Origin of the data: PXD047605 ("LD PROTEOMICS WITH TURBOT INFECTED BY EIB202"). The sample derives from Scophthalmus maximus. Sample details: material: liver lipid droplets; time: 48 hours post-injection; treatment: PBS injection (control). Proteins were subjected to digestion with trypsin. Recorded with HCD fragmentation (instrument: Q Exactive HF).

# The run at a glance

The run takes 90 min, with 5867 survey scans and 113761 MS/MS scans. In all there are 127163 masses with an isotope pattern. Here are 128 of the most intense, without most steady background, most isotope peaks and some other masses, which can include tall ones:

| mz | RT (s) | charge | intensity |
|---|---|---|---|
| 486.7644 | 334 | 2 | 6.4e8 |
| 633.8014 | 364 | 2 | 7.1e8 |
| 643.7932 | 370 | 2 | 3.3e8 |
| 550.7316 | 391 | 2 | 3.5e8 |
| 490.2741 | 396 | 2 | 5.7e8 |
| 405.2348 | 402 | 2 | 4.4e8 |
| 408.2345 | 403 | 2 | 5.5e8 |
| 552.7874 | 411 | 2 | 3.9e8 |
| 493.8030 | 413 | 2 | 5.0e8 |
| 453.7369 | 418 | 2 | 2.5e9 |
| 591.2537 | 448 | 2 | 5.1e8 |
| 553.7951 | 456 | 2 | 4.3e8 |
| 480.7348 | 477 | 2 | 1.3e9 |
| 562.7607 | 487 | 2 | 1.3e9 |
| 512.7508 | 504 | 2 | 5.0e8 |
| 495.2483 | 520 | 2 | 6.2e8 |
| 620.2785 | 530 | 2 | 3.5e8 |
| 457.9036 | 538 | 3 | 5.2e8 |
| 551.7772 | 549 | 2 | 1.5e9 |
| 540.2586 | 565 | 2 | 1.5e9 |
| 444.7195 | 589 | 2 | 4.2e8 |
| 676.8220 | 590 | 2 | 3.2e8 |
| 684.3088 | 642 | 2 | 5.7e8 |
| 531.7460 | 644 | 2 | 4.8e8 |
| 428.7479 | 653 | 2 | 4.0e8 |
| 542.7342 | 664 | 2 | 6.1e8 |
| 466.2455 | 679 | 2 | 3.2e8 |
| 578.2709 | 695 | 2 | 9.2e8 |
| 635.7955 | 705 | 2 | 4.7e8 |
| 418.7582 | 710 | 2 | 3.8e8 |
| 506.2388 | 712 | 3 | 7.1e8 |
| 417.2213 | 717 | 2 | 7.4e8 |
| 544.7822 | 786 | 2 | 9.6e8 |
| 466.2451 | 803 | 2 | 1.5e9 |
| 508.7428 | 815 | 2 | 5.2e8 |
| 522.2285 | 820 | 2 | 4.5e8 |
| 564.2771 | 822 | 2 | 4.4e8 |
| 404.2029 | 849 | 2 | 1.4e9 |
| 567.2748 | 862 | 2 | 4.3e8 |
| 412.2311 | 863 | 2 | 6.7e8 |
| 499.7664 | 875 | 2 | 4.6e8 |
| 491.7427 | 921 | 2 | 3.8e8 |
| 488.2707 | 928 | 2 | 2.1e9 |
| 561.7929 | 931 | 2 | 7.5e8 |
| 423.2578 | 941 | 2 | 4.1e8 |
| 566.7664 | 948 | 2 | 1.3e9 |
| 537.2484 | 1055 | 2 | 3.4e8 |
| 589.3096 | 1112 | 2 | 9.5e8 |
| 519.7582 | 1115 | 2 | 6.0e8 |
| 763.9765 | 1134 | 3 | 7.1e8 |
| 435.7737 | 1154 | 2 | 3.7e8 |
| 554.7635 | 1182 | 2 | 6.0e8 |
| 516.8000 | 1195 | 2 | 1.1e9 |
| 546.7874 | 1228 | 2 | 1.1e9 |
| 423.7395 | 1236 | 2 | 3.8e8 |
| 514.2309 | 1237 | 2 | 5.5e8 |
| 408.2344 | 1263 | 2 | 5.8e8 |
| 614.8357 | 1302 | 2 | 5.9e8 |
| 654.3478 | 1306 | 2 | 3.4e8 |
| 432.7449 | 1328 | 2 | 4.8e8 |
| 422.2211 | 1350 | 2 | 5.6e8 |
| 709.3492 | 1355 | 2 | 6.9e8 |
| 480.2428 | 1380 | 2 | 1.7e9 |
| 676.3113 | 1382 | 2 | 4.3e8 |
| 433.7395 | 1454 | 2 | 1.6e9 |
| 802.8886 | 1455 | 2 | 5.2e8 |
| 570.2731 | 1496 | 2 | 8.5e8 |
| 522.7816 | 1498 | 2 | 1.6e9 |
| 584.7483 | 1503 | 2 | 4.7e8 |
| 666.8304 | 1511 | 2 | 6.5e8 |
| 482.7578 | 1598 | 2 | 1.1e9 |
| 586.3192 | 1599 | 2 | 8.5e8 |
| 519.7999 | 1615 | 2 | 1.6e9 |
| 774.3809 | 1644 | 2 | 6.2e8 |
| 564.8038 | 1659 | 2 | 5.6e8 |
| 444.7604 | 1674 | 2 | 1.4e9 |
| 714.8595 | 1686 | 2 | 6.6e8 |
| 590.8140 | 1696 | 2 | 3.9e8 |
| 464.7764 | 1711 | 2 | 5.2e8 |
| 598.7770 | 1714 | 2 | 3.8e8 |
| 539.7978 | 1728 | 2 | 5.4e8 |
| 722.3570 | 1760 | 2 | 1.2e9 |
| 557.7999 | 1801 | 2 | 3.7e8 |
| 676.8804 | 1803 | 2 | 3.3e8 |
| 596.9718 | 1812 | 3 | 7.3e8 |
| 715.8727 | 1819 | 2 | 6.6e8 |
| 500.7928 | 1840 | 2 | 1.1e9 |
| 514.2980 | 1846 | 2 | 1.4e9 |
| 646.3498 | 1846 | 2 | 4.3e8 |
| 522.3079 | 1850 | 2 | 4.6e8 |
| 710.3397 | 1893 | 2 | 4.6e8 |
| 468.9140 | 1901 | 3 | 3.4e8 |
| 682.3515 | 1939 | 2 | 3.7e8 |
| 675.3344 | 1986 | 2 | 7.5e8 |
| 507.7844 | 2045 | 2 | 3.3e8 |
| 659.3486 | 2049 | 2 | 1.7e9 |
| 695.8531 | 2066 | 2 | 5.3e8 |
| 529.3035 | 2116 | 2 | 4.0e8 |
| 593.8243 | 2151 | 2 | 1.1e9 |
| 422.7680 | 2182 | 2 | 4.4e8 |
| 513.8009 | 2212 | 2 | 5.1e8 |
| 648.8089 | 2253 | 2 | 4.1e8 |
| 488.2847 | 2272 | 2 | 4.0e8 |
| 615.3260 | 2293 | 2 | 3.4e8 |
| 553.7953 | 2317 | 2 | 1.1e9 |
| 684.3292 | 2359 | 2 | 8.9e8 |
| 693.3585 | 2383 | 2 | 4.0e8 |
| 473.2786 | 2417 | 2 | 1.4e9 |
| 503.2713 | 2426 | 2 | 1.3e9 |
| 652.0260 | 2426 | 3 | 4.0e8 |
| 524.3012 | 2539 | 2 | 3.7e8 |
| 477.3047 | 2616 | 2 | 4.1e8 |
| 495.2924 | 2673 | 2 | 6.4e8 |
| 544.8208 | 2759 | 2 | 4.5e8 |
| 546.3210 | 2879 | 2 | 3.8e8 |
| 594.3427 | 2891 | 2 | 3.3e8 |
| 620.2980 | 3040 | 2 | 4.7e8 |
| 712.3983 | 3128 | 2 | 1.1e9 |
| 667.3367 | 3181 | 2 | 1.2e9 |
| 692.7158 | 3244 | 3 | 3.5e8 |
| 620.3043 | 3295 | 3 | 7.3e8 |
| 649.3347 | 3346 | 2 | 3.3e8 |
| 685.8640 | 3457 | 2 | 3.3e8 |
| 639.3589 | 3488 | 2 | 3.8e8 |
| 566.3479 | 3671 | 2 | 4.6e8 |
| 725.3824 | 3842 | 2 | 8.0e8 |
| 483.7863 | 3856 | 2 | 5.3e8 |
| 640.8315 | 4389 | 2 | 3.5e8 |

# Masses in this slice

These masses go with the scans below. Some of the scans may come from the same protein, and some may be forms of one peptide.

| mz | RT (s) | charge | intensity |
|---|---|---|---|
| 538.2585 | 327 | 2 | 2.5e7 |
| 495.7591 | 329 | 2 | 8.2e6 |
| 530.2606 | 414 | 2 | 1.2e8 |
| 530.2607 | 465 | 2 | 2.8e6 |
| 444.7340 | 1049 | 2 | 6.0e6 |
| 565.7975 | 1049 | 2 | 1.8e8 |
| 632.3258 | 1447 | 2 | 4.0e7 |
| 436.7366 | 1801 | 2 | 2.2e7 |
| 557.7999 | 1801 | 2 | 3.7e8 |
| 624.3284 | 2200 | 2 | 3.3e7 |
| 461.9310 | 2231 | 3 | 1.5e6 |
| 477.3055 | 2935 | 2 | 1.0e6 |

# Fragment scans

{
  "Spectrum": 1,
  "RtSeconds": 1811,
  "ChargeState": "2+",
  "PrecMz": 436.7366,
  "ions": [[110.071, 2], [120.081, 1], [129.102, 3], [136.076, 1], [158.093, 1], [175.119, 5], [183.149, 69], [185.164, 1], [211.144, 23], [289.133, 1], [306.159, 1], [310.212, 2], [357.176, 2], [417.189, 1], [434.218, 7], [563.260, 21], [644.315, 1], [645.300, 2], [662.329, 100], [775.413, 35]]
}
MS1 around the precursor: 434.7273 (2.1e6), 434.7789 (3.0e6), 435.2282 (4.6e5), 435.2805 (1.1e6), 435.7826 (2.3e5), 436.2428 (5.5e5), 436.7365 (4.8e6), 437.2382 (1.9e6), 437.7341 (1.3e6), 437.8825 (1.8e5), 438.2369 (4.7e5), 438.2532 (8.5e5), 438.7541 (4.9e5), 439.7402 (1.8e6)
Peak annotations: [(175.119, "y(1)"), (306.159, "y(2)"), (434.218, "y(3)"), (563.260, "y(4)"), (662.329, "y(5)"), (775.413, "y(6)"), (211.144, "b(2)"), (310.212, "b(3)"), (158.093, "y(1)-NH3"), (289.133, "y(2)-NH3"), (417.189, "y(3)-NH3"), (644.315, "y(5)-H2O"), (645.300, "y(5)-NH3"), (183.149, "a(2)"), (357.176, "internal VEQ")]
Ranking:
- PIVEQMR (0.99)

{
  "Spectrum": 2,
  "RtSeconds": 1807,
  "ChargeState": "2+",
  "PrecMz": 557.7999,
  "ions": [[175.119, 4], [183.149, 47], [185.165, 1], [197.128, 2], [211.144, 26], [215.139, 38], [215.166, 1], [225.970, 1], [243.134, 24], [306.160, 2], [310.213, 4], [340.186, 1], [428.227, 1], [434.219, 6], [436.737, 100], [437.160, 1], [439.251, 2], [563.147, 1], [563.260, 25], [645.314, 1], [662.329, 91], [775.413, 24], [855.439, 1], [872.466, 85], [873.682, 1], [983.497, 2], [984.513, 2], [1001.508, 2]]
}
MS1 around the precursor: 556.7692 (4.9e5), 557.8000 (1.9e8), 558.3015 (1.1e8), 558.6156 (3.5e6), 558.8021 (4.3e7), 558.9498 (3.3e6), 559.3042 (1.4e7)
Relative to scan 1, the neutral mass is about 242.13 Da heavier. The two peak together, so the shorter may have broken off the longer in the ion source. Recurring here: that scan's y(1), y(2), y(3), y(4), y(5) and y(6).
Peak annotations: [(175.119, "y(1)"), (306.160, "y(2)"), (434.219, "y(3)"), (563.260, "y(4)"), (662.329, "y(5)"), (775.413, "y(6)"), (872.466, "y(7)"), (436.737, "y(7)++"), (1001.508, "y(8)"), (243.134, "b(2)"), (340.186, "b(3)"), (855.439, "y(7)-NH3"), (428.227, "y(7)-NH3++"), (983.497, "y(8)-H2O"), (215.139, "a(2)"), (183.149, "internal PI-CO"), (211.144, "internal PI"), (310.213, "internal PIV")]
Ranking:
- LEPIVEQMR (0.99)

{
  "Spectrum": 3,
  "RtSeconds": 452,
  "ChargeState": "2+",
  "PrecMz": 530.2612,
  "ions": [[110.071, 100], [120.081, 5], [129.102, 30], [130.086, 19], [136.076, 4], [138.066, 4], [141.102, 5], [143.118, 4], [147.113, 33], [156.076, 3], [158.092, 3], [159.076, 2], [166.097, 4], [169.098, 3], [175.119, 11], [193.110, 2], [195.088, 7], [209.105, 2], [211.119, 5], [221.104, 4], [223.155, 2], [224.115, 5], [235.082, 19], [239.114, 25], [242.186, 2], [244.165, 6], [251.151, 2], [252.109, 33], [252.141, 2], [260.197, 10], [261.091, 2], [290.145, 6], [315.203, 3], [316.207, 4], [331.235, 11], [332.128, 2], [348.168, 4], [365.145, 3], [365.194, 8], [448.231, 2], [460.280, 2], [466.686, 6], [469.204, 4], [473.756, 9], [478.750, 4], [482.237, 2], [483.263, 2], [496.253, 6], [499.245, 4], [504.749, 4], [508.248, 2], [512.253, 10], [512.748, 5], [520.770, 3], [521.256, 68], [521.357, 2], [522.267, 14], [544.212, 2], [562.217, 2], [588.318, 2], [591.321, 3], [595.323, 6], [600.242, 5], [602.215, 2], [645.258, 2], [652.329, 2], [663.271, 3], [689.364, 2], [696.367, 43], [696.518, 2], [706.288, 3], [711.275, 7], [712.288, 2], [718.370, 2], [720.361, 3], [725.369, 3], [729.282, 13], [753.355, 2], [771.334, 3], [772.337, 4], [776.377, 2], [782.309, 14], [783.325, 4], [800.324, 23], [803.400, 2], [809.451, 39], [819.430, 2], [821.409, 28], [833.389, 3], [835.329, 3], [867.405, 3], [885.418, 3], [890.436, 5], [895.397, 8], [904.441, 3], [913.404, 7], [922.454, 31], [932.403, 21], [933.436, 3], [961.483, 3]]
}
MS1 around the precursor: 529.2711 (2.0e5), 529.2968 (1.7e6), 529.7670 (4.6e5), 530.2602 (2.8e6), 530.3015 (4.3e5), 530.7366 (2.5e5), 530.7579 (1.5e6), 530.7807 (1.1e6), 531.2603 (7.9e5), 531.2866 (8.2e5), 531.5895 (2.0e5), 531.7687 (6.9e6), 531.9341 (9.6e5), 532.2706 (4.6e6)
Peak annotations: [(147.113, "y(1)"), (260.197, "y(2)"), (331.235, "y(3)"), (460.280, "y(4)"), (591.321, "y(5)"), (720.361, "y(6)"), (821.409, "y(7)"), (922.454, "y(8)"), (239.114, "b(2)"), (469.204, "b(4)"), (600.242, "b(5)"), (729.282, "b(6)"), (365.145, "b(6)++"), (800.324, "b(7)"), (913.404, "b(8)"), (129.102, "y(1)-H2O"), (130.086, "y(1)-NH3"), (242.186, "y(2)-H2O"), (803.400, "y(7)-H2O"), (904.441, "y(8)-H2O"), (221.104, "b(2)-H2O"), (711.275, "b(6)-H2O"), (782.309, "b(7)-H2O"), (895.397, "b(8)-H2O"), (211.119, "a(2)"), (885.418, "a(8)"), (521.256, "precursor-H2O++"), (261.091, "internal EM"), (332.128, "internal MEA"), (110.071, "immonium H")]
Ranking:
- HTTEMEALK (0.99)

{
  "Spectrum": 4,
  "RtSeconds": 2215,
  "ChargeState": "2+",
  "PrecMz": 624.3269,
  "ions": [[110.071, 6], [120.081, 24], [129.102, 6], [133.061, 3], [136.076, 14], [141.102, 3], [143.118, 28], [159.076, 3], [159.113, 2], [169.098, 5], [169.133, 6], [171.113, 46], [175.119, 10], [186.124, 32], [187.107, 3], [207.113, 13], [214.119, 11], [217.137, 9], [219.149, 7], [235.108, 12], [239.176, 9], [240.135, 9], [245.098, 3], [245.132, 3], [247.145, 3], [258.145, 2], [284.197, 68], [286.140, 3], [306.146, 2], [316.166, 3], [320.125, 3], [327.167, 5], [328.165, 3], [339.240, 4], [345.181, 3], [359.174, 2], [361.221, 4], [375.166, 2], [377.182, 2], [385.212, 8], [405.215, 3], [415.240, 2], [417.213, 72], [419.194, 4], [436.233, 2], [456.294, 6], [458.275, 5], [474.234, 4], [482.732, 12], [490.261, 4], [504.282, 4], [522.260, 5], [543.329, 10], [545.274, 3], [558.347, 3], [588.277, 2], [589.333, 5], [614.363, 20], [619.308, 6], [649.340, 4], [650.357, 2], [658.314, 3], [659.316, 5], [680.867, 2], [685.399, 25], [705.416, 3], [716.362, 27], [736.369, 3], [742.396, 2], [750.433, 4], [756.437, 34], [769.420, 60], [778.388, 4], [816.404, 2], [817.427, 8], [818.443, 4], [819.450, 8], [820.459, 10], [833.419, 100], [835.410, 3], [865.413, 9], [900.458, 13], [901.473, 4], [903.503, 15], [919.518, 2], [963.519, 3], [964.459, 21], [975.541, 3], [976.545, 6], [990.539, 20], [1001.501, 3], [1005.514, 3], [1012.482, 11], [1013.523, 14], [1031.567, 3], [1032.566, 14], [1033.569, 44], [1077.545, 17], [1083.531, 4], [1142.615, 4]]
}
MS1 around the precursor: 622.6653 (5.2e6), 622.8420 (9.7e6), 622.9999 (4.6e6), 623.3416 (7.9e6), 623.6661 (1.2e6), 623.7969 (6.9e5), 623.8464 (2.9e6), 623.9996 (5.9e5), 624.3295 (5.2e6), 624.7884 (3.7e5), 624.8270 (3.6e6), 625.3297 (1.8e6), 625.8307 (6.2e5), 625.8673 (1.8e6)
Peak annotations: [(175.119, "y(1)"), (361.221, "y(3)"), (490.261, "y(4)"), (589.333, "y(5)"), (736.369, "y(6)"), (833.419, "y(7)"), (417.213, "y(7)++"), (964.459, "y(8)"), (482.732, "y(8)++"), (1077.545, "y(9)"), (171.113, "b(2)"), (284.197, "b(3)"), (415.240, "b(4)"), (769.420, "y(7)-CH4SO"), (385.212, "y(7)-CH4SO++"), (900.458, "y(8)-CH4SO"), (143.118, "a(2)")]
Ranking:
- AVLMPM(ox)VESVR (0.99)
Another precursor seems to contribute: VFDGIPPPYDK [z=2] - b(2) 247.145, b(4) 419.194, y(5) 619.308, y(6) 716.362, y(9) 1001.501

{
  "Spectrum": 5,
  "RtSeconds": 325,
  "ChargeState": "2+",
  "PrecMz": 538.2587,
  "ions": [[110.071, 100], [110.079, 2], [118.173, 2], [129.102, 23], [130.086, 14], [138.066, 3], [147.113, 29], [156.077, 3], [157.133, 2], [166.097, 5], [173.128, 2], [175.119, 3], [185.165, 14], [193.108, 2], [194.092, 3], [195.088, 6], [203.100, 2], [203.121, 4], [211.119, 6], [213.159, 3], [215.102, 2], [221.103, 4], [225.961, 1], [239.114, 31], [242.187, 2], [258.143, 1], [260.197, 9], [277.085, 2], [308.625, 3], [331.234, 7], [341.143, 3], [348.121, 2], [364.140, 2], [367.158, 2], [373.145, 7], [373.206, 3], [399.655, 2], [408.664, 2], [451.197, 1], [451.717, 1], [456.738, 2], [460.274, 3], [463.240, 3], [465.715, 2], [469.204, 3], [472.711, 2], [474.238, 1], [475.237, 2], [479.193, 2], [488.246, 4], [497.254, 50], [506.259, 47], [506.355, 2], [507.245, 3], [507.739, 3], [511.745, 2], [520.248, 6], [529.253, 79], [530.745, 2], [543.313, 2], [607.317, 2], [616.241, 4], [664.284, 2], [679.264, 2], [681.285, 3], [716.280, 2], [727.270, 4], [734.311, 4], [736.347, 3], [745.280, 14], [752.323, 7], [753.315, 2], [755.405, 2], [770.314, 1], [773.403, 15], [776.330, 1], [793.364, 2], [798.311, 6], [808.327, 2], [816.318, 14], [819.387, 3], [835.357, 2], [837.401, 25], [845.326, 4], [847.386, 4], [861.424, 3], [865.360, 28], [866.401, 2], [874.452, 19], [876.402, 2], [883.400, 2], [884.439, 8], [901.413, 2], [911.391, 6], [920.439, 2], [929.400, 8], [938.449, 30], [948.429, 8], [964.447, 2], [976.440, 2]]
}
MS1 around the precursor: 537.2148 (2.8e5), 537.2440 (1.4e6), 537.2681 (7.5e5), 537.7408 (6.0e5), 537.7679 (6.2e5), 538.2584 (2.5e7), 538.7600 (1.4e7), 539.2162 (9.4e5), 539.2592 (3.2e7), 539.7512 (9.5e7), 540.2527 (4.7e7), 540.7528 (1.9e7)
Relative to scan 3, this peptide measures about 15.99 Da heavier. Shared peaks include that scan's b(2), b(4), y(1), y(2), y(3) and y(4). Shifted by that mass, divided by the ion's charge: that scan's b(5) to 616.241, b(6) to 745.280, b(6)++ to 373.145, b(7) to 816.318, b(8) to 929.400.
Peak annotations: [(147.113, "y(1)"), (260.197, "y(2)"), (331.234, "y(3)"), (460.274, "y(4)"), (607.317, "y(5)"), (736.347, "y(6)"), (837.401, "y(7)"), (938.449, "y(8)"), (239.114, "b(2)"), (469.204, "b(4)"), (616.241, "b(5)"), (308.625, "b(5)++"), (745.280, "b(6)"), (373.145, "b(6)++"), (816.318, "b(7)"), (408.664, "b(7)++"), (929.400, "b(8)"), (129.102, "y(1)-H2O"), (130.086, "y(1)-NH3"), (242.187, "y(2)-H2O"), (543.313, "y(5)-CH4SO"), (773.403, "y(7)-CH4SO"), (819.387, "y(7)-H2O"), (874.452, "y(8)-CH4SO"), (920.439, "y(8)-H2O"), (221.103, "b(2)-H2O"), (451.197, "b(4)-H2O"), (681.285, "b(6)-CH4SO"), (727.270, "b(6)-H2O"), (364.140, "b(6)-H2O++"), (752.323, "b(7)-CH4SO"), (798.311, "b(7)-H2O"), (399.655, "b(7)-H2O++"), (911.391, "b(8)-H2O"), (211.119, "a(2)"), (901.413, "a(8)"), (506.259, "precursor-CH4SO++"), (529.253, "precursor-H2O++"), (277.085, "internal EM(ox)"), (348.121, "internal M(ox)EA"), (110.071, "immonium H")]
Ranking:
- HTTEM(ox)EALK (0.99)

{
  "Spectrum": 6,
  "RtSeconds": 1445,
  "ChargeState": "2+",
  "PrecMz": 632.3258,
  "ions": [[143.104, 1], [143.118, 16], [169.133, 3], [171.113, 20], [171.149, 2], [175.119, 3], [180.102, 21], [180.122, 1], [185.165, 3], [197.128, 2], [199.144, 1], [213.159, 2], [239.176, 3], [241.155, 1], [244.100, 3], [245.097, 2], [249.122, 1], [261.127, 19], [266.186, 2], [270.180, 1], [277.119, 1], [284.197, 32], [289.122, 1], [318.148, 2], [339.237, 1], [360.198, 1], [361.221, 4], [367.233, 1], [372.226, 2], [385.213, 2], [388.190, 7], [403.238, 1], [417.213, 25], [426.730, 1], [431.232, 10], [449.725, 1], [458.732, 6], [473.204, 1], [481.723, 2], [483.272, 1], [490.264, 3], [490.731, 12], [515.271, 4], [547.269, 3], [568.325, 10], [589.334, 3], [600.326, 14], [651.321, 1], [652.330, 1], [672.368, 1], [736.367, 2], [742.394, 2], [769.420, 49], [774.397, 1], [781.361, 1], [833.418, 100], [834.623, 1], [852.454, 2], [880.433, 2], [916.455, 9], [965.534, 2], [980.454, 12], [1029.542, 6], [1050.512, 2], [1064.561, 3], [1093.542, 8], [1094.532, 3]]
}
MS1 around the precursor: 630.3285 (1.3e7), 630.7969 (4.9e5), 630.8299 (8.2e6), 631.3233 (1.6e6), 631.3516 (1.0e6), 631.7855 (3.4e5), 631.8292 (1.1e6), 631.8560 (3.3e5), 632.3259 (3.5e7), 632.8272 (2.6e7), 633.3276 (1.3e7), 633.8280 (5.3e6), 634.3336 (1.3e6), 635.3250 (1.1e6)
Relative to scan 4, this peptide measures about 16.00 Da heavier. Recurring here: that scan's b(3), y(1), y(3), y(4), y(5), y(6), y(7) and y(7)++. Moved by the same mass, divided by the ion's charge: scan 4's b(4) to 431.232, y(8) to 980.454, y(8)++ to 490.731, y(9) to 1093.542.
Peak annotations: [(175.119, "y(1)"), (361.221, "y(3)"), (490.264, "y(4)"), (589.334, "y(5)"), (736.367, "y(6)"), (833.418, "y(7)"), (417.213, "y(7)++"), (980.454, "y(8)"), (490.731, "y(8)++"), (1093.542, "y(9)"), (547.269, "y(9)++"), (171.113, "b(2)"), (284.197, "b(3)"), (431.232, "b(4)"), (672.368, "y(6)-CH4SO"), (769.420, "y(7)-CH4SO"), (385.213, "y(7)-CH4SO++"), (916.455, "y(8)-CH4SO"), (458.732, "y(8)-CH4SO++"), (481.723, "y(8)-H2O++"), (1029.542, "y(9)-CH4SO"), (515.271, "y(9)-CH4SO++"), (266.186, "b(3)-H2O"), (367.233, "b(4)-CH4SO"), (143.118, "a(2)"), (403.238, "a(4)"), (600.326, "precursor-CH4SO++"), (185.165, "internal VL-CO"), (213.159, "internal VL"), (245.097, "internal M(ox)P"), (261.127, "internal LM(ox)"), (360.198, "internal VLM(ox)"), (473.204, "internal PM(ox)VE")]
Ranking:
- AVLM(ox)PM(ox)VESVR (0.99)

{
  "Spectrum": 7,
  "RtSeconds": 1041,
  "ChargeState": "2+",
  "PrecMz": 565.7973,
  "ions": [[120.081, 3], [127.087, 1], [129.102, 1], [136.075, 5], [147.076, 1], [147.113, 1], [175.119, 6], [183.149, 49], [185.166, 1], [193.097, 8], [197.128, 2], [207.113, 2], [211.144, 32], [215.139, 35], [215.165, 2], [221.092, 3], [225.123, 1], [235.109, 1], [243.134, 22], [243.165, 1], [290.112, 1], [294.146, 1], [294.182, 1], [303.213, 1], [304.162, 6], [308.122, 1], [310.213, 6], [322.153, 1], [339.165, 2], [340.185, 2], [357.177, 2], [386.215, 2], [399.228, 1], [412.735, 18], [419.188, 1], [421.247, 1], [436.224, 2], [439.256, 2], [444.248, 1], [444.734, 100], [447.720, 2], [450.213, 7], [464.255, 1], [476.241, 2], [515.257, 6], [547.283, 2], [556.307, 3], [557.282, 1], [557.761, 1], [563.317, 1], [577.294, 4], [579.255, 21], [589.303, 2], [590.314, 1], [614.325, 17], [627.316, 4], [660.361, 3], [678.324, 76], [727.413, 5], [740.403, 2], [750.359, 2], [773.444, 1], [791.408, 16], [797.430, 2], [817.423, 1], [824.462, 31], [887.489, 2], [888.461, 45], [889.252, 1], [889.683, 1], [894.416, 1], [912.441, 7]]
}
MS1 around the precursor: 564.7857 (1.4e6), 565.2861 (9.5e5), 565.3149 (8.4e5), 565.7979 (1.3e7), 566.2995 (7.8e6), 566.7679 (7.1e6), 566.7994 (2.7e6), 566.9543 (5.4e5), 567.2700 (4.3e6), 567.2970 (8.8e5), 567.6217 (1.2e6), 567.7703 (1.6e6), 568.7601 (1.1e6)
Against scan 2, this peptide measures about 15.99 Da heavier. Shared peaks include scan 2's b(2), b(3) and y(1). Moved by the same mass: that scan's y(2) to 322.153, y(3) to 450.213, y(4) to 579.255, y(5) to 678.324, y(6) to 791.408.
Peak annotations: [(175.119, "y(1)"), (322.153, "y(2)"), (450.213, "y(3)"), (579.255, "y(4)"), (678.324, "y(5)"), (791.408, "y(6)"), (888.461, "y(7)"), (444.734, "y(7)++"), (243.134, "b(2)"), (340.185, "b(3)"), (386.215, "y(3)-CH4SO"), (515.257, "y(4)-CH4SO"), (614.325, "y(5)-CH4SO"), (727.413, "y(6)-CH4SO"), (824.462, "y(7)-CH4SO"), (412.735, "y(7)-CH4SO++"), (436.224, "y(7)-NH3++"), (225.123, "b(2)-H2O"), (215.139, "a(2)"), (557.282, "precursor-NH3++"), (183.149, "internal PI-CO"), (211.144, "internal PI"), (310.213, "internal PIV"), (339.165, "internal VEQ-H2O"), (357.177, "internal VEQ"), (439.256, "internal EPIV")]
Ranking:
- LEPIVEQM(ox)R (0.99)

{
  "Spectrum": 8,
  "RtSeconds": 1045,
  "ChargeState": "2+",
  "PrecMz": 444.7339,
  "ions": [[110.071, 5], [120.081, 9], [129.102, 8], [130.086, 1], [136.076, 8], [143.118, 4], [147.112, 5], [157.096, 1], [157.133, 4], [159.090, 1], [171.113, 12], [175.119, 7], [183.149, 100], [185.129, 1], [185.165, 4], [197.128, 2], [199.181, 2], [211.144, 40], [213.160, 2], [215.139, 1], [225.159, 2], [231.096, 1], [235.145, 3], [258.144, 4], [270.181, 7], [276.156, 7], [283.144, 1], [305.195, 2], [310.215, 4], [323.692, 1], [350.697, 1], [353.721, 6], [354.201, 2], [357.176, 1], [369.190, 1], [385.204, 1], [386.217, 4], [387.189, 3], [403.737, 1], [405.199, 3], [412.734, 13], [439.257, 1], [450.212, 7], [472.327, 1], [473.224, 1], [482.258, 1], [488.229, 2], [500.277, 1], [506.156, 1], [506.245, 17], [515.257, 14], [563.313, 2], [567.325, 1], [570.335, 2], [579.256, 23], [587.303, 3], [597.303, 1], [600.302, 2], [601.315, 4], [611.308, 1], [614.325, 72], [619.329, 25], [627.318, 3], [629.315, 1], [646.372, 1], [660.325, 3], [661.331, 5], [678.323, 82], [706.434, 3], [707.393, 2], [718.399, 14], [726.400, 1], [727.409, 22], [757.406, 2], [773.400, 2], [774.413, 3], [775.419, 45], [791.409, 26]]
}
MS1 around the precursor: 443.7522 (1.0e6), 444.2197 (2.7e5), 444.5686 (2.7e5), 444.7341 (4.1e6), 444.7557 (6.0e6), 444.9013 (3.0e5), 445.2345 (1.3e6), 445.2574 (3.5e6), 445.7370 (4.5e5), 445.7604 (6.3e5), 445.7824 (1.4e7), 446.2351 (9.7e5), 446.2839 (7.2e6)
Relative to scan 1, this peptide measures about 15.99 Da heavier. Recurring here: that scan's b(2), b(3) and y(1). Moved by the same mass: scan 1's y(3) to 450.212, y(4) to 579.256, y(5) to 678.323, y(6) to 791.409.
Peak annotations: [(175.119, "y(1)"), (450.212, "y(3)"), (579.256, "y(4)"), (678.323, "y(5)"), (791.409, "y(6)"), (211.144, "b(2)"), (310.215, "b(3)"), (439.257, "b(4)"), (386.217, "y(3)-CH4SO"), (515.257, "y(4)-CH4SO"), (614.325, "y(5)-CH4SO"), (727.409, "y(6)-CH4SO"), (773.400, "y(6)-H2O"), (183.149, "a(2)"), (412.734, "precursor-CH4SO++"), (185.165, "internal IV-CO"), (213.160, "internal IV"), (357.176, "internal VEQ")]
Ranking:
- PIVEQM(ox)R (0.98)

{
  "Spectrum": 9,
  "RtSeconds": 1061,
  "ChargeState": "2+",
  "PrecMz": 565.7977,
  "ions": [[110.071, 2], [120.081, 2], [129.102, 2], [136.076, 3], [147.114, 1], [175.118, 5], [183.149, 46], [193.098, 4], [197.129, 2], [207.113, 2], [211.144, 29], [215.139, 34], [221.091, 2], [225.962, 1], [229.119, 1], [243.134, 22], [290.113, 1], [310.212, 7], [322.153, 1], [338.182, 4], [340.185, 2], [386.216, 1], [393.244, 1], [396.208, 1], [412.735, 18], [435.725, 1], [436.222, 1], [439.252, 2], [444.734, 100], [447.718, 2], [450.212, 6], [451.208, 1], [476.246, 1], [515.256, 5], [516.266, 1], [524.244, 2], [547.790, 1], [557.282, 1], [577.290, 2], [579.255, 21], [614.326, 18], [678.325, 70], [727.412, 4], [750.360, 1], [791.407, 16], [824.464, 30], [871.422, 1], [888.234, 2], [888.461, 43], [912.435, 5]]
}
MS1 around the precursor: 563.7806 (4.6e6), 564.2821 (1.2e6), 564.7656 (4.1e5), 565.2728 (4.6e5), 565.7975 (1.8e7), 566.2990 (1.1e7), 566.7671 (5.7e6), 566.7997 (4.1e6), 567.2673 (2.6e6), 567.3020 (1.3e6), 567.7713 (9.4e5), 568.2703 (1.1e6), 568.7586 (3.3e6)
Same precursor as scan 7 and at about the same time. Recurring here: that scan's y(1), y(2), y(3), y(4), y(5), y(6), y(7) and y(7)++.
Peak annotations: [(175.118, "y(1)"), (322.153, "y(2)"), (450.212, "y(3)"), (579.255, "y(4)"), (678.325, "y(5)"), (791.407, "y(6)"), (396.208, "y(6)++"), (888.461, "y(7)"), (444.734, "y(7)++"), (243.134, "b(2)"), (340.185, "b(3)"), (386.216, "y(3)-CH4SO"), (515.256, "y(4)-CH4SO"), (614.326, "y(5)-CH4SO"), (727.412, "y(6)-CH4SO"), (824.464, "y(7)-CH4SO"), (412.735, "y(7)-CH4SO++"), (435.725, "y(7)-H2O++"), (436.222, "y(7)-NH3++"), (215.139, "a(2)"), (557.282, "precursor-NH3++"), (183.149, "internal PI-CO"), (211.144, "internal PI"), (229.119, "internal VE"), (310.212, "internal PIV"), (439.252, "internal EPIV")]
Ranking:
- LEPIVEQM(ox)R (0.99)

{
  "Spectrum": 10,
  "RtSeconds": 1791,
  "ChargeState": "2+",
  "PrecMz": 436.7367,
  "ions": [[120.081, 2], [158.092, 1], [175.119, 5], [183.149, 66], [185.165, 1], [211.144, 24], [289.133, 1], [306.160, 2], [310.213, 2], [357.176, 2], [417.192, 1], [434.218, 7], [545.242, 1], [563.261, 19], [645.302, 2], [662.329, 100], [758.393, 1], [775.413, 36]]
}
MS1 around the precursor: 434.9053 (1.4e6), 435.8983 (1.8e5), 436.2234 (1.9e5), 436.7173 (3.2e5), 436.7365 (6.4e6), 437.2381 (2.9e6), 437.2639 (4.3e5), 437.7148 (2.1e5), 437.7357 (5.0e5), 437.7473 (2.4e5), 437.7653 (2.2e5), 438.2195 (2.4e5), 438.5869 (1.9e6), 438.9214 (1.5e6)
The same precursor as scan 1 and at about the same time. The peaks in common include scan 1's b(2), b(3), y(1), y(2), y(3), y(4), y(5) and y(6).
Peak annotations: [(175.119, "y(1)"), (306.160, "y(2)"), (434.218, "y(3)"), (563.261, "y(4)"), (662.329, "y(5)"), (775.413, "y(6)"), (211.144, "b(2)"), (310.213, "b(3)"), (158.092, "y(1)-NH3"), (289.133, "y(2)-NH3"), (417.192, "y(3)-NH3"), (645.302, "y(5)-NH3"), (758.393, "y(6)-NH3"), (183.149, "a(2)"), (357.176, "internal VEQ")]
Ranking:
- PIVEQMR (0.99)

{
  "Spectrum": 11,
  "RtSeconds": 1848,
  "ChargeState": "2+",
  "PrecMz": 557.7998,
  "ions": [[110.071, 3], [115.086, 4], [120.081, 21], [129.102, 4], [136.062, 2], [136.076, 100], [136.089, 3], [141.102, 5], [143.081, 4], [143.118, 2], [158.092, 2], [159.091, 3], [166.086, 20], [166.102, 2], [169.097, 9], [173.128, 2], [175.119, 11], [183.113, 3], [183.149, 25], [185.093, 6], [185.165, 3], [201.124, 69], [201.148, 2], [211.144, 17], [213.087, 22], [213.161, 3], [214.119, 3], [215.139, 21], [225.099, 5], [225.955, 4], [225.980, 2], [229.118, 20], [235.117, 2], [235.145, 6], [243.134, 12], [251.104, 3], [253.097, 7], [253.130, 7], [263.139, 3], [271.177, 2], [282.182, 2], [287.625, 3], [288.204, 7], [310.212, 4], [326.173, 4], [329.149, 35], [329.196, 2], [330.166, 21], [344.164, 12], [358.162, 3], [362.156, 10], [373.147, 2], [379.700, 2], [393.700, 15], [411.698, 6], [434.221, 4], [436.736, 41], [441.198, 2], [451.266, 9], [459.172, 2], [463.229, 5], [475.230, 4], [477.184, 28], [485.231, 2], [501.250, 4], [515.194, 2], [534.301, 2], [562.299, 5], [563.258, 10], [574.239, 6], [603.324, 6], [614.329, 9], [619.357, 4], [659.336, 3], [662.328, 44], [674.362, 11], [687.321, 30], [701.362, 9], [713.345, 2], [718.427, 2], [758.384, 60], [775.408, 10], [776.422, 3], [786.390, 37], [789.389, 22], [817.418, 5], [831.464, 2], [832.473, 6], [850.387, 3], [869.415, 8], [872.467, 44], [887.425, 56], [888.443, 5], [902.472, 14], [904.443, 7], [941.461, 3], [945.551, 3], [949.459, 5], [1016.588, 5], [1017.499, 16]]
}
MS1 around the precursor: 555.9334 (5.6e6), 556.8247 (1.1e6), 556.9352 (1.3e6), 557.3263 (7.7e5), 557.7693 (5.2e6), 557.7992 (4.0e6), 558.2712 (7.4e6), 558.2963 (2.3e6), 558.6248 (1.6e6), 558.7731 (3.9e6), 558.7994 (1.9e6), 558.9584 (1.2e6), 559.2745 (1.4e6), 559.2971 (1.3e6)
Same precursor as scan 2. Shared peaks include scan 2's b(2), y(1), y(3), y(4), y(5), y(6), y(7) and y(7)++.
Peak annotations: [(175.119, "y(1)"), (434.221, "y(3)"), (563.258, "y(4)"), (662.328, "y(5)"), (775.408, "y(6)"), (872.467, "y(7)"), (436.736, "y(7)++"), (243.134, "b(2)"), (158.092, "y(1)-NH3"), (758.384, "y(6)-NH3"), (379.700, "y(6)-NH3++"), (215.139, "a(2)"), (310.212, "internal PIV")]
Ranking:
- LEPIVEQMR (0.99)
Another precursor seems to contribute: DLEGSYYLR [z=2] - b(2) 229.118, y(2) 288.204, b(3) 358.162, y(3) 451.266, y(4) 614.329, y(5) 701.362, y(7) 887.425

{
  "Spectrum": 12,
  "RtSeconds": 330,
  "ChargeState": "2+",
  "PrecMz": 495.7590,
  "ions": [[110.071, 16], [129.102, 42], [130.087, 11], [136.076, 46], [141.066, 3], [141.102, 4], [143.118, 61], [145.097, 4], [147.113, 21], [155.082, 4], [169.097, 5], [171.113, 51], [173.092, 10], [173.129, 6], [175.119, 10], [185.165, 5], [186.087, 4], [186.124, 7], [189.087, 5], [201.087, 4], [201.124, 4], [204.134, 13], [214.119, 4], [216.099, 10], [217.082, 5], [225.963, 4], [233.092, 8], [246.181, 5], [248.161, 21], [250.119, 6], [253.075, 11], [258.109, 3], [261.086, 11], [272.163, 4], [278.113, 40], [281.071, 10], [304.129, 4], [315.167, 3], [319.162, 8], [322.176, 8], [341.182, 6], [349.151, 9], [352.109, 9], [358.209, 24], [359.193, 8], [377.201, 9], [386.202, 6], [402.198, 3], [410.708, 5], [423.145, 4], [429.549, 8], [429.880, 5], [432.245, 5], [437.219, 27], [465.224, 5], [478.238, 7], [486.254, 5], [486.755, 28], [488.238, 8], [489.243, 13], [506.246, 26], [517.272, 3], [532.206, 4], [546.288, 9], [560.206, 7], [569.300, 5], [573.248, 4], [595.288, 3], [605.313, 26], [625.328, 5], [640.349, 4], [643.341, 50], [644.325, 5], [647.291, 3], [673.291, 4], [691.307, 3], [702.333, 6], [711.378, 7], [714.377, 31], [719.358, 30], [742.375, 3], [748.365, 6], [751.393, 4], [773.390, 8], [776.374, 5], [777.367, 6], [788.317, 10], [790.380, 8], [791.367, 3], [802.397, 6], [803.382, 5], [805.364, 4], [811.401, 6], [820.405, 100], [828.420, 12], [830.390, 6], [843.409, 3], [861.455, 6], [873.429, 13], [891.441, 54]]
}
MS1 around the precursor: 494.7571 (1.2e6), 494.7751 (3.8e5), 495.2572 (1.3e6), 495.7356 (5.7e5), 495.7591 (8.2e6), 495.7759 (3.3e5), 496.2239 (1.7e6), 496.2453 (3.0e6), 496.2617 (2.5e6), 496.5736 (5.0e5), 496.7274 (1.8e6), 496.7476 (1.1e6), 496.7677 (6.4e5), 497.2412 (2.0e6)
Peak annotations: [(147.113, "y(1)"), (248.161, "y(2)"), (377.201, "y(3)"), (506.246, "y(4)"), (605.313, "y(5)"), (719.358, "y(6)"), (820.405, "y(7)"), (410.708, "y(7)++"), (891.441, "y(8)"), (171.113, "b(2)"), (272.163, "b(3)"), (386.202, "b(4)"), (129.102, "y(1)-H2O"), (130.087, "y(1)-NH3"), (359.193, "y(3)-H2O"), (488.238, "y(4)-H2O"), (702.333, "y(6)-NH3"), (802.397, "y(7)-H2O"), (803.382, "y(7)-NH3"), (873.429, "y(8)-H2O"), (437.219, "y(8)-H2O++"), (143.118, "a(2)"), (358.209, "a(4)"), (486.755, "precursor-H2O++"), (145.097, "internal AT-CO"), (155.082, "internal AT-H2O"), (173.092, "internal AT"), (186.124, "internal NV-CO"), (214.119, "internal NV"), (216.099, "internal TN"), (315.167, "internal TNV")]
Ranking:
- VATNVEETK (0.99)

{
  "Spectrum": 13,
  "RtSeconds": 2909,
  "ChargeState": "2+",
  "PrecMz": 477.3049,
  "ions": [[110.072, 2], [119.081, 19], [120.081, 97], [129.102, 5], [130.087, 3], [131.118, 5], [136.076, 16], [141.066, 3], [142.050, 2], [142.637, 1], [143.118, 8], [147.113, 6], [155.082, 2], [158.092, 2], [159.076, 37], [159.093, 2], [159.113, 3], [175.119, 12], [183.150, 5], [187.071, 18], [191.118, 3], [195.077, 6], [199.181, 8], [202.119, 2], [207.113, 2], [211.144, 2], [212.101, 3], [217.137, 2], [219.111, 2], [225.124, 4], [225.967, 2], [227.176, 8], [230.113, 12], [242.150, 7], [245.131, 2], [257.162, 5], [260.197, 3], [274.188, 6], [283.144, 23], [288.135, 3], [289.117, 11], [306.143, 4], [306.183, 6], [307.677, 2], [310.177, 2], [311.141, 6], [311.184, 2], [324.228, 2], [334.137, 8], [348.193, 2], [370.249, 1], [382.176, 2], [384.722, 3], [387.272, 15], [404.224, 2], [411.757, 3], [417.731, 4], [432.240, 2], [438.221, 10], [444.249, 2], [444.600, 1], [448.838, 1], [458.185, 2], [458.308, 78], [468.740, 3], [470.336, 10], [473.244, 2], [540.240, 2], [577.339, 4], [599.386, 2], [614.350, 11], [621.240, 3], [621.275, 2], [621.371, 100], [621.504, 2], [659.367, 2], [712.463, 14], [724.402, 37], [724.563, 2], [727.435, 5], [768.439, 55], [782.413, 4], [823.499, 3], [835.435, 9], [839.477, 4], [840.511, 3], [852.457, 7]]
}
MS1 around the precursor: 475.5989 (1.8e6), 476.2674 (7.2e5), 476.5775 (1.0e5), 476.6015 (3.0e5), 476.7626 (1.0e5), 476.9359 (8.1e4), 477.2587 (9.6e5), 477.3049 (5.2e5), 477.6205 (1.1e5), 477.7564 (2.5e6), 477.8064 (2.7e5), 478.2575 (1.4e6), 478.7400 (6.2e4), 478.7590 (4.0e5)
Peak annotations: [(147.113, "y(1)"), (260.197, "y(2)"), (470.336, "y(4)"), (599.386, "y(5)"), (712.463, "y(6)"), (840.511, "y(7)"), (242.150, "b(2)"), (129.102, "y(1)-H2O"), (130.087, "y(1)-NH3"), (823.499, "y(7)-NH3"), (411.757, "y(7)-H2O++"), (225.124, "b(2)-NH3")]
Ranking:
- LQLEPIIK (0.90)

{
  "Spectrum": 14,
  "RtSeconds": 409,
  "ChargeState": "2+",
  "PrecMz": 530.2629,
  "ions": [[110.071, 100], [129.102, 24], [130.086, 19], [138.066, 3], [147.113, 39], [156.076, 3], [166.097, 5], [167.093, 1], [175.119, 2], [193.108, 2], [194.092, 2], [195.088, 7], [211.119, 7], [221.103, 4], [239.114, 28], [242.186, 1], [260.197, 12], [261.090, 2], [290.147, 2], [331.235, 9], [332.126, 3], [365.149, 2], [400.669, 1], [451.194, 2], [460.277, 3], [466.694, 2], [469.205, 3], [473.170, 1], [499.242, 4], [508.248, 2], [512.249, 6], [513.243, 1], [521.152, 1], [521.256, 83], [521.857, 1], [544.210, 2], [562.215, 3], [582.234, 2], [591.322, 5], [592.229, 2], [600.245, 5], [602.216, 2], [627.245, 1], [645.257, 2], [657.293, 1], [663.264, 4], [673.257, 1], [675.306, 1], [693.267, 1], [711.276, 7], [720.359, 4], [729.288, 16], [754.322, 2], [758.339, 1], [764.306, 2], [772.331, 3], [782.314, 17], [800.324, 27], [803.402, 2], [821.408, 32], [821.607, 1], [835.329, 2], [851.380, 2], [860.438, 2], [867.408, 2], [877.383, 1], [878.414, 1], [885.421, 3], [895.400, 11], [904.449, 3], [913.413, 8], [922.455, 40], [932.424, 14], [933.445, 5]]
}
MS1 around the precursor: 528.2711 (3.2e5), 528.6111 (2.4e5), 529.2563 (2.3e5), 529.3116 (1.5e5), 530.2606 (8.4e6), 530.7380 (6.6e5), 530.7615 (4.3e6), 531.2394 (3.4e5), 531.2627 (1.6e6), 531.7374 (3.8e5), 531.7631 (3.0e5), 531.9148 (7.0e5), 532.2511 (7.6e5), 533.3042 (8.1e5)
Same precursor as scan 3. Shared peaks include scan 3's y(1), y(2), y(3), y(4), y(5), y(6), y(7) and y(8).
Peak annotations: [(147.113, "y(1)"), (260.197, "y(2)"), (331.235, "y(3)"), (460.277, "y(4)"), (591.322, "y(5)"), (720.359, "y(6)"), (821.408, "y(7)"), (922.455, "y(8)"), (239.114, "b(2)"), (469.205, "b(4)"), (600.245, "b(5)"), (729.288, "b(6)"), (365.149, "b(6)++"), (800.324, "b(7)"), (400.669, "b(7)++"), (913.413, "b(8)"), (129.102, "y(1)-H2O"), (130.086, "y(1)-NH3"), (242.186, "y(2)-H2O"), (803.402, "y(7)-H2O"), (904.449, "y(8)-H2O"), (221.103, "b(2)-H2O"), (451.194, "b(4)-H2O"), (582.234, "b(5)-H2O"), (711.276, "b(6)-H2O"), (782.314, "b(7)-H2O"), (895.400, "b(8)-H2O"), (211.119, "a(2)"), (772.331, "a(7)"), (885.421, "a(8)"), (521.256, "precursor-H2O++"), (261.090, "internal EM"), (332.126, "internal MEA"), (110.071, "immonium H")]
Ranking:
- HTTEMEALK (0.99)

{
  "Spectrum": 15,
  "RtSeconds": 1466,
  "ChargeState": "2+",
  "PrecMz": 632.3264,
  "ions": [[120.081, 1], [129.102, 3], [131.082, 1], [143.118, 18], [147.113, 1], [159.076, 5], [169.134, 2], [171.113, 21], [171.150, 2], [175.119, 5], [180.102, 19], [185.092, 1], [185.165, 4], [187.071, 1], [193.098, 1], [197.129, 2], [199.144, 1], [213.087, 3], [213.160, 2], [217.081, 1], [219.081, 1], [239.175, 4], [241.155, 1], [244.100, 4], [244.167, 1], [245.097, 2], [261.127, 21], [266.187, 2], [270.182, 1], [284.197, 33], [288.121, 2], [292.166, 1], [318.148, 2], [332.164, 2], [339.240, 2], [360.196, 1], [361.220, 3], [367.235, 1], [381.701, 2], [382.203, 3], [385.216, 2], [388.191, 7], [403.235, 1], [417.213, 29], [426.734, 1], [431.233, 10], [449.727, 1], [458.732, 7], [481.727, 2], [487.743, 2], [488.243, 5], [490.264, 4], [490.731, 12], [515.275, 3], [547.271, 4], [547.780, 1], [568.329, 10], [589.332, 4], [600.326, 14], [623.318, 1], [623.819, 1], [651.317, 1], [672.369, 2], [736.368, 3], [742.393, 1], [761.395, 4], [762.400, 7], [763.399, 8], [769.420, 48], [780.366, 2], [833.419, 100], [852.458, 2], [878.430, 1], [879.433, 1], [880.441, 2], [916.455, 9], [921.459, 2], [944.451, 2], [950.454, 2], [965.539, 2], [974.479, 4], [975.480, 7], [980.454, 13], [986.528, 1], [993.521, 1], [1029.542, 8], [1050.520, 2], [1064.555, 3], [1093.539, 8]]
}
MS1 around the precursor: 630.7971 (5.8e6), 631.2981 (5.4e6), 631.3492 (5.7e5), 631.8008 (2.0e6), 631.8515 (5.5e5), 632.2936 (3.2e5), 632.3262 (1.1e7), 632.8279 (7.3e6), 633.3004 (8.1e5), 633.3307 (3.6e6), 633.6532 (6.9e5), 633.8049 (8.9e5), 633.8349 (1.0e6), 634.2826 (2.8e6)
Same precursor as scan 6 and at about the same time. The peaks in common include scan 6's y(5), y(6), y(7), y(7)++, y(8), y(8)++, y(9) and y(9)++.
Peak annotations: [(175.119, "y(1)"), (361.220, "y(3)"), (490.264, "y(4)"), (589.332, "y(5)"), (736.368, "y(6)"), (833.419, "y(7)"), (417.213, "y(7)++"), (980.454, "y(8)"), (490.731, "y(8)++"), (1093.539, "y(9)"), (547.271, "y(9)++"), (171.113, "b(2)"), (284.197, "b(3)"), (431.233, "b(4)"), (672.369, "y(6)-CH4SO"), (769.420, "y(7)-CH4SO"), (385.216, "y(7)-CH4SO++"), (916.455, "y(8)-CH4SO"), (458.732, "y(8)-CH4SO++"), (481.727, "y(8)-H2O++"), (1029.542, "y(9)-CH4SO"), (515.275, "y(9)-CH4SO++"), (266.187, "b(3)-H2O"), (367.235, "b(4)-CH4SO"), (143.118, "a(2)"), (403.235, "a(4)"), (600.326, "precursor-CH4SO++"), (623.318, "precursor-H2O++"), (623.819, "precursor-NH3++"), (185.165, "internal VL-CO"), (213.160, "internal VL"), (217.081, "internal ES"), (245.097, "internal M(ox)P"), (261.127, "internal LM(ox)"), (360.196, "internal VLM(ox)")]
Ranking:
- AVLM(ox)PM(ox)VESVR (0.99)

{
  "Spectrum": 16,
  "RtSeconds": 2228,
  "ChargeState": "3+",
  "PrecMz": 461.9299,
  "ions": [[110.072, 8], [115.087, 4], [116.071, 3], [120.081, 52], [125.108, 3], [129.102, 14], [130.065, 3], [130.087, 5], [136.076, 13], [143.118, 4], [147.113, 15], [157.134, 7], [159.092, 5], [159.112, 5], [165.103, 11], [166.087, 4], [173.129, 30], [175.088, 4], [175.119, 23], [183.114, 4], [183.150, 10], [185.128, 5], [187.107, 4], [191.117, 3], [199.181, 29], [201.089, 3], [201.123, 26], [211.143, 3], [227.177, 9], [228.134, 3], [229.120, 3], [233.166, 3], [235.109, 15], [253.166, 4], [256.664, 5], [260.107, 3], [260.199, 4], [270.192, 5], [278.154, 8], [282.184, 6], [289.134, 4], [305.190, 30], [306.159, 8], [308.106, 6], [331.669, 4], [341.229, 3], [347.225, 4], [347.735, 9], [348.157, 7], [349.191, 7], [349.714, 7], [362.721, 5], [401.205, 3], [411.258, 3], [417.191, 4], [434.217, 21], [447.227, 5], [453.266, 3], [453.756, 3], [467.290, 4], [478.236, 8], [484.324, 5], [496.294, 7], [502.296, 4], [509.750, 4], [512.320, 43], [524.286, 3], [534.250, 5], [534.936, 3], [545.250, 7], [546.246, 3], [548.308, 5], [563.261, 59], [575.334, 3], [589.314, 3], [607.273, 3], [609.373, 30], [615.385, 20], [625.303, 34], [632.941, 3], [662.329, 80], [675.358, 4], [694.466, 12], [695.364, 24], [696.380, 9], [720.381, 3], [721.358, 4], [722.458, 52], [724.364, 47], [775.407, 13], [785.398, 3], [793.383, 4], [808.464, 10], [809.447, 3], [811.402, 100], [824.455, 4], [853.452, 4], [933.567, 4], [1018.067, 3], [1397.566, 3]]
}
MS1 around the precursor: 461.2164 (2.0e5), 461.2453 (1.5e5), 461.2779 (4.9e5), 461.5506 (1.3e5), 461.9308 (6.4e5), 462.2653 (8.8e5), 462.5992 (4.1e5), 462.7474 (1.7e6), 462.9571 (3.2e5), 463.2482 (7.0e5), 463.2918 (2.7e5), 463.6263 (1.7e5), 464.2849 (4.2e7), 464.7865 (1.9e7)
Relative to scan 2, this peptide measures about 269.18 Da heavier. The peaks in common include scan 2's y(1), y(2), y(3), y(4), y(5) and y(6). Shifted by that mass: scan 2's b(2) to 512.320 (b(4) here), b(3) to 609.373 (b(5) here).
Peak annotations: [(175.119, "y(1)"), (306.159, "y(2)"), (434.217, "y(3)"), (563.261, "y(4)"), (662.329, "y(5)"), (331.669, "y(5)++"), (775.407, "y(6)"), (270.192, "b(2)"), (512.320, "b(4)"), (256.664, "b(4)++"), (609.373, "b(5)"), (305.190, "b(5)++"), (722.458, "b(6)"), (289.134, "y(2)-NH3"), (417.191, "y(3)-NH3"), (545.250, "y(4)-H2O"), (253.166, "b(2)-NH3"), (484.324, "a(4)")]
Ranking:
- IRLEPIVEQMR (0.99)
Another precursor seems to contribute: ISVFEAMK [z=2] - y(1) 147.113, b(2) 201.123, y(2) 278.154, y(3) 349.191, y(4) 478.236, y(5) 625.303, y(7) 811.402

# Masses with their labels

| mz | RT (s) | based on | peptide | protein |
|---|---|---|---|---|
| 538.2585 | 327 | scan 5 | HTTEM(ox)EALK | Apolipoprotein AI (A0A2U9B5W9) |
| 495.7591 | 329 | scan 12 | VATNVEETK | Apolipoprotein AI (A0A2U9B5W9) |
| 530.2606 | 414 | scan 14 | HTTEMEALK | Apolipoprotein AI (A0A2U9B5W9) |
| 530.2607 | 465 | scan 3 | HTTEMEALK | Apolipoprotein AI (A0A2U9B5W9) |
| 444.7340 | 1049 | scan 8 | PIVEQM(ox)R | Apolipoprotein AI (A0A2U9B5W9) |
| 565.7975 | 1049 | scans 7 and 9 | LEPIVEQM(ox)R | Apolipoprotein AI (A0A2U9B5W9) |
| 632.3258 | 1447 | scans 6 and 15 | AVLM(ox)PM(ox)VESVR | Apolipoprotein AI (A0A2U9B5W9) |
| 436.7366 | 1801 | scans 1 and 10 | PIVEQMR | Apolipoprotein AI (A0A2U9B5W9) |
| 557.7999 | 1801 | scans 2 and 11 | LEPIVEQMR | Apolipoprotein AI (A0A2U9B5W9) |
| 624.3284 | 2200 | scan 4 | AVLMPM(ox)VESVR | Apolipoprotein AI (A0A2U9B5W9) |
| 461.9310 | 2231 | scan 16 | IRLEPIVEQMR | Apolipoprotein AI (A0A2U9B5W9) |
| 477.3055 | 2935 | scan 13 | LQLEPIIK | Apolipoprotein AI (A0A2U9B5W9) |

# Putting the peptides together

- Scans 1, 2, 3, 4, 5, 6, 7, 8, 9, 10, 11, 12, 13, 14, 15 and 16: 7 peptides of Apolipoprotein AI (F2P81_017461, A0A2U9B5W9). These scans cover residues 137-144, 150-169 and 172-191 of its 263 residues.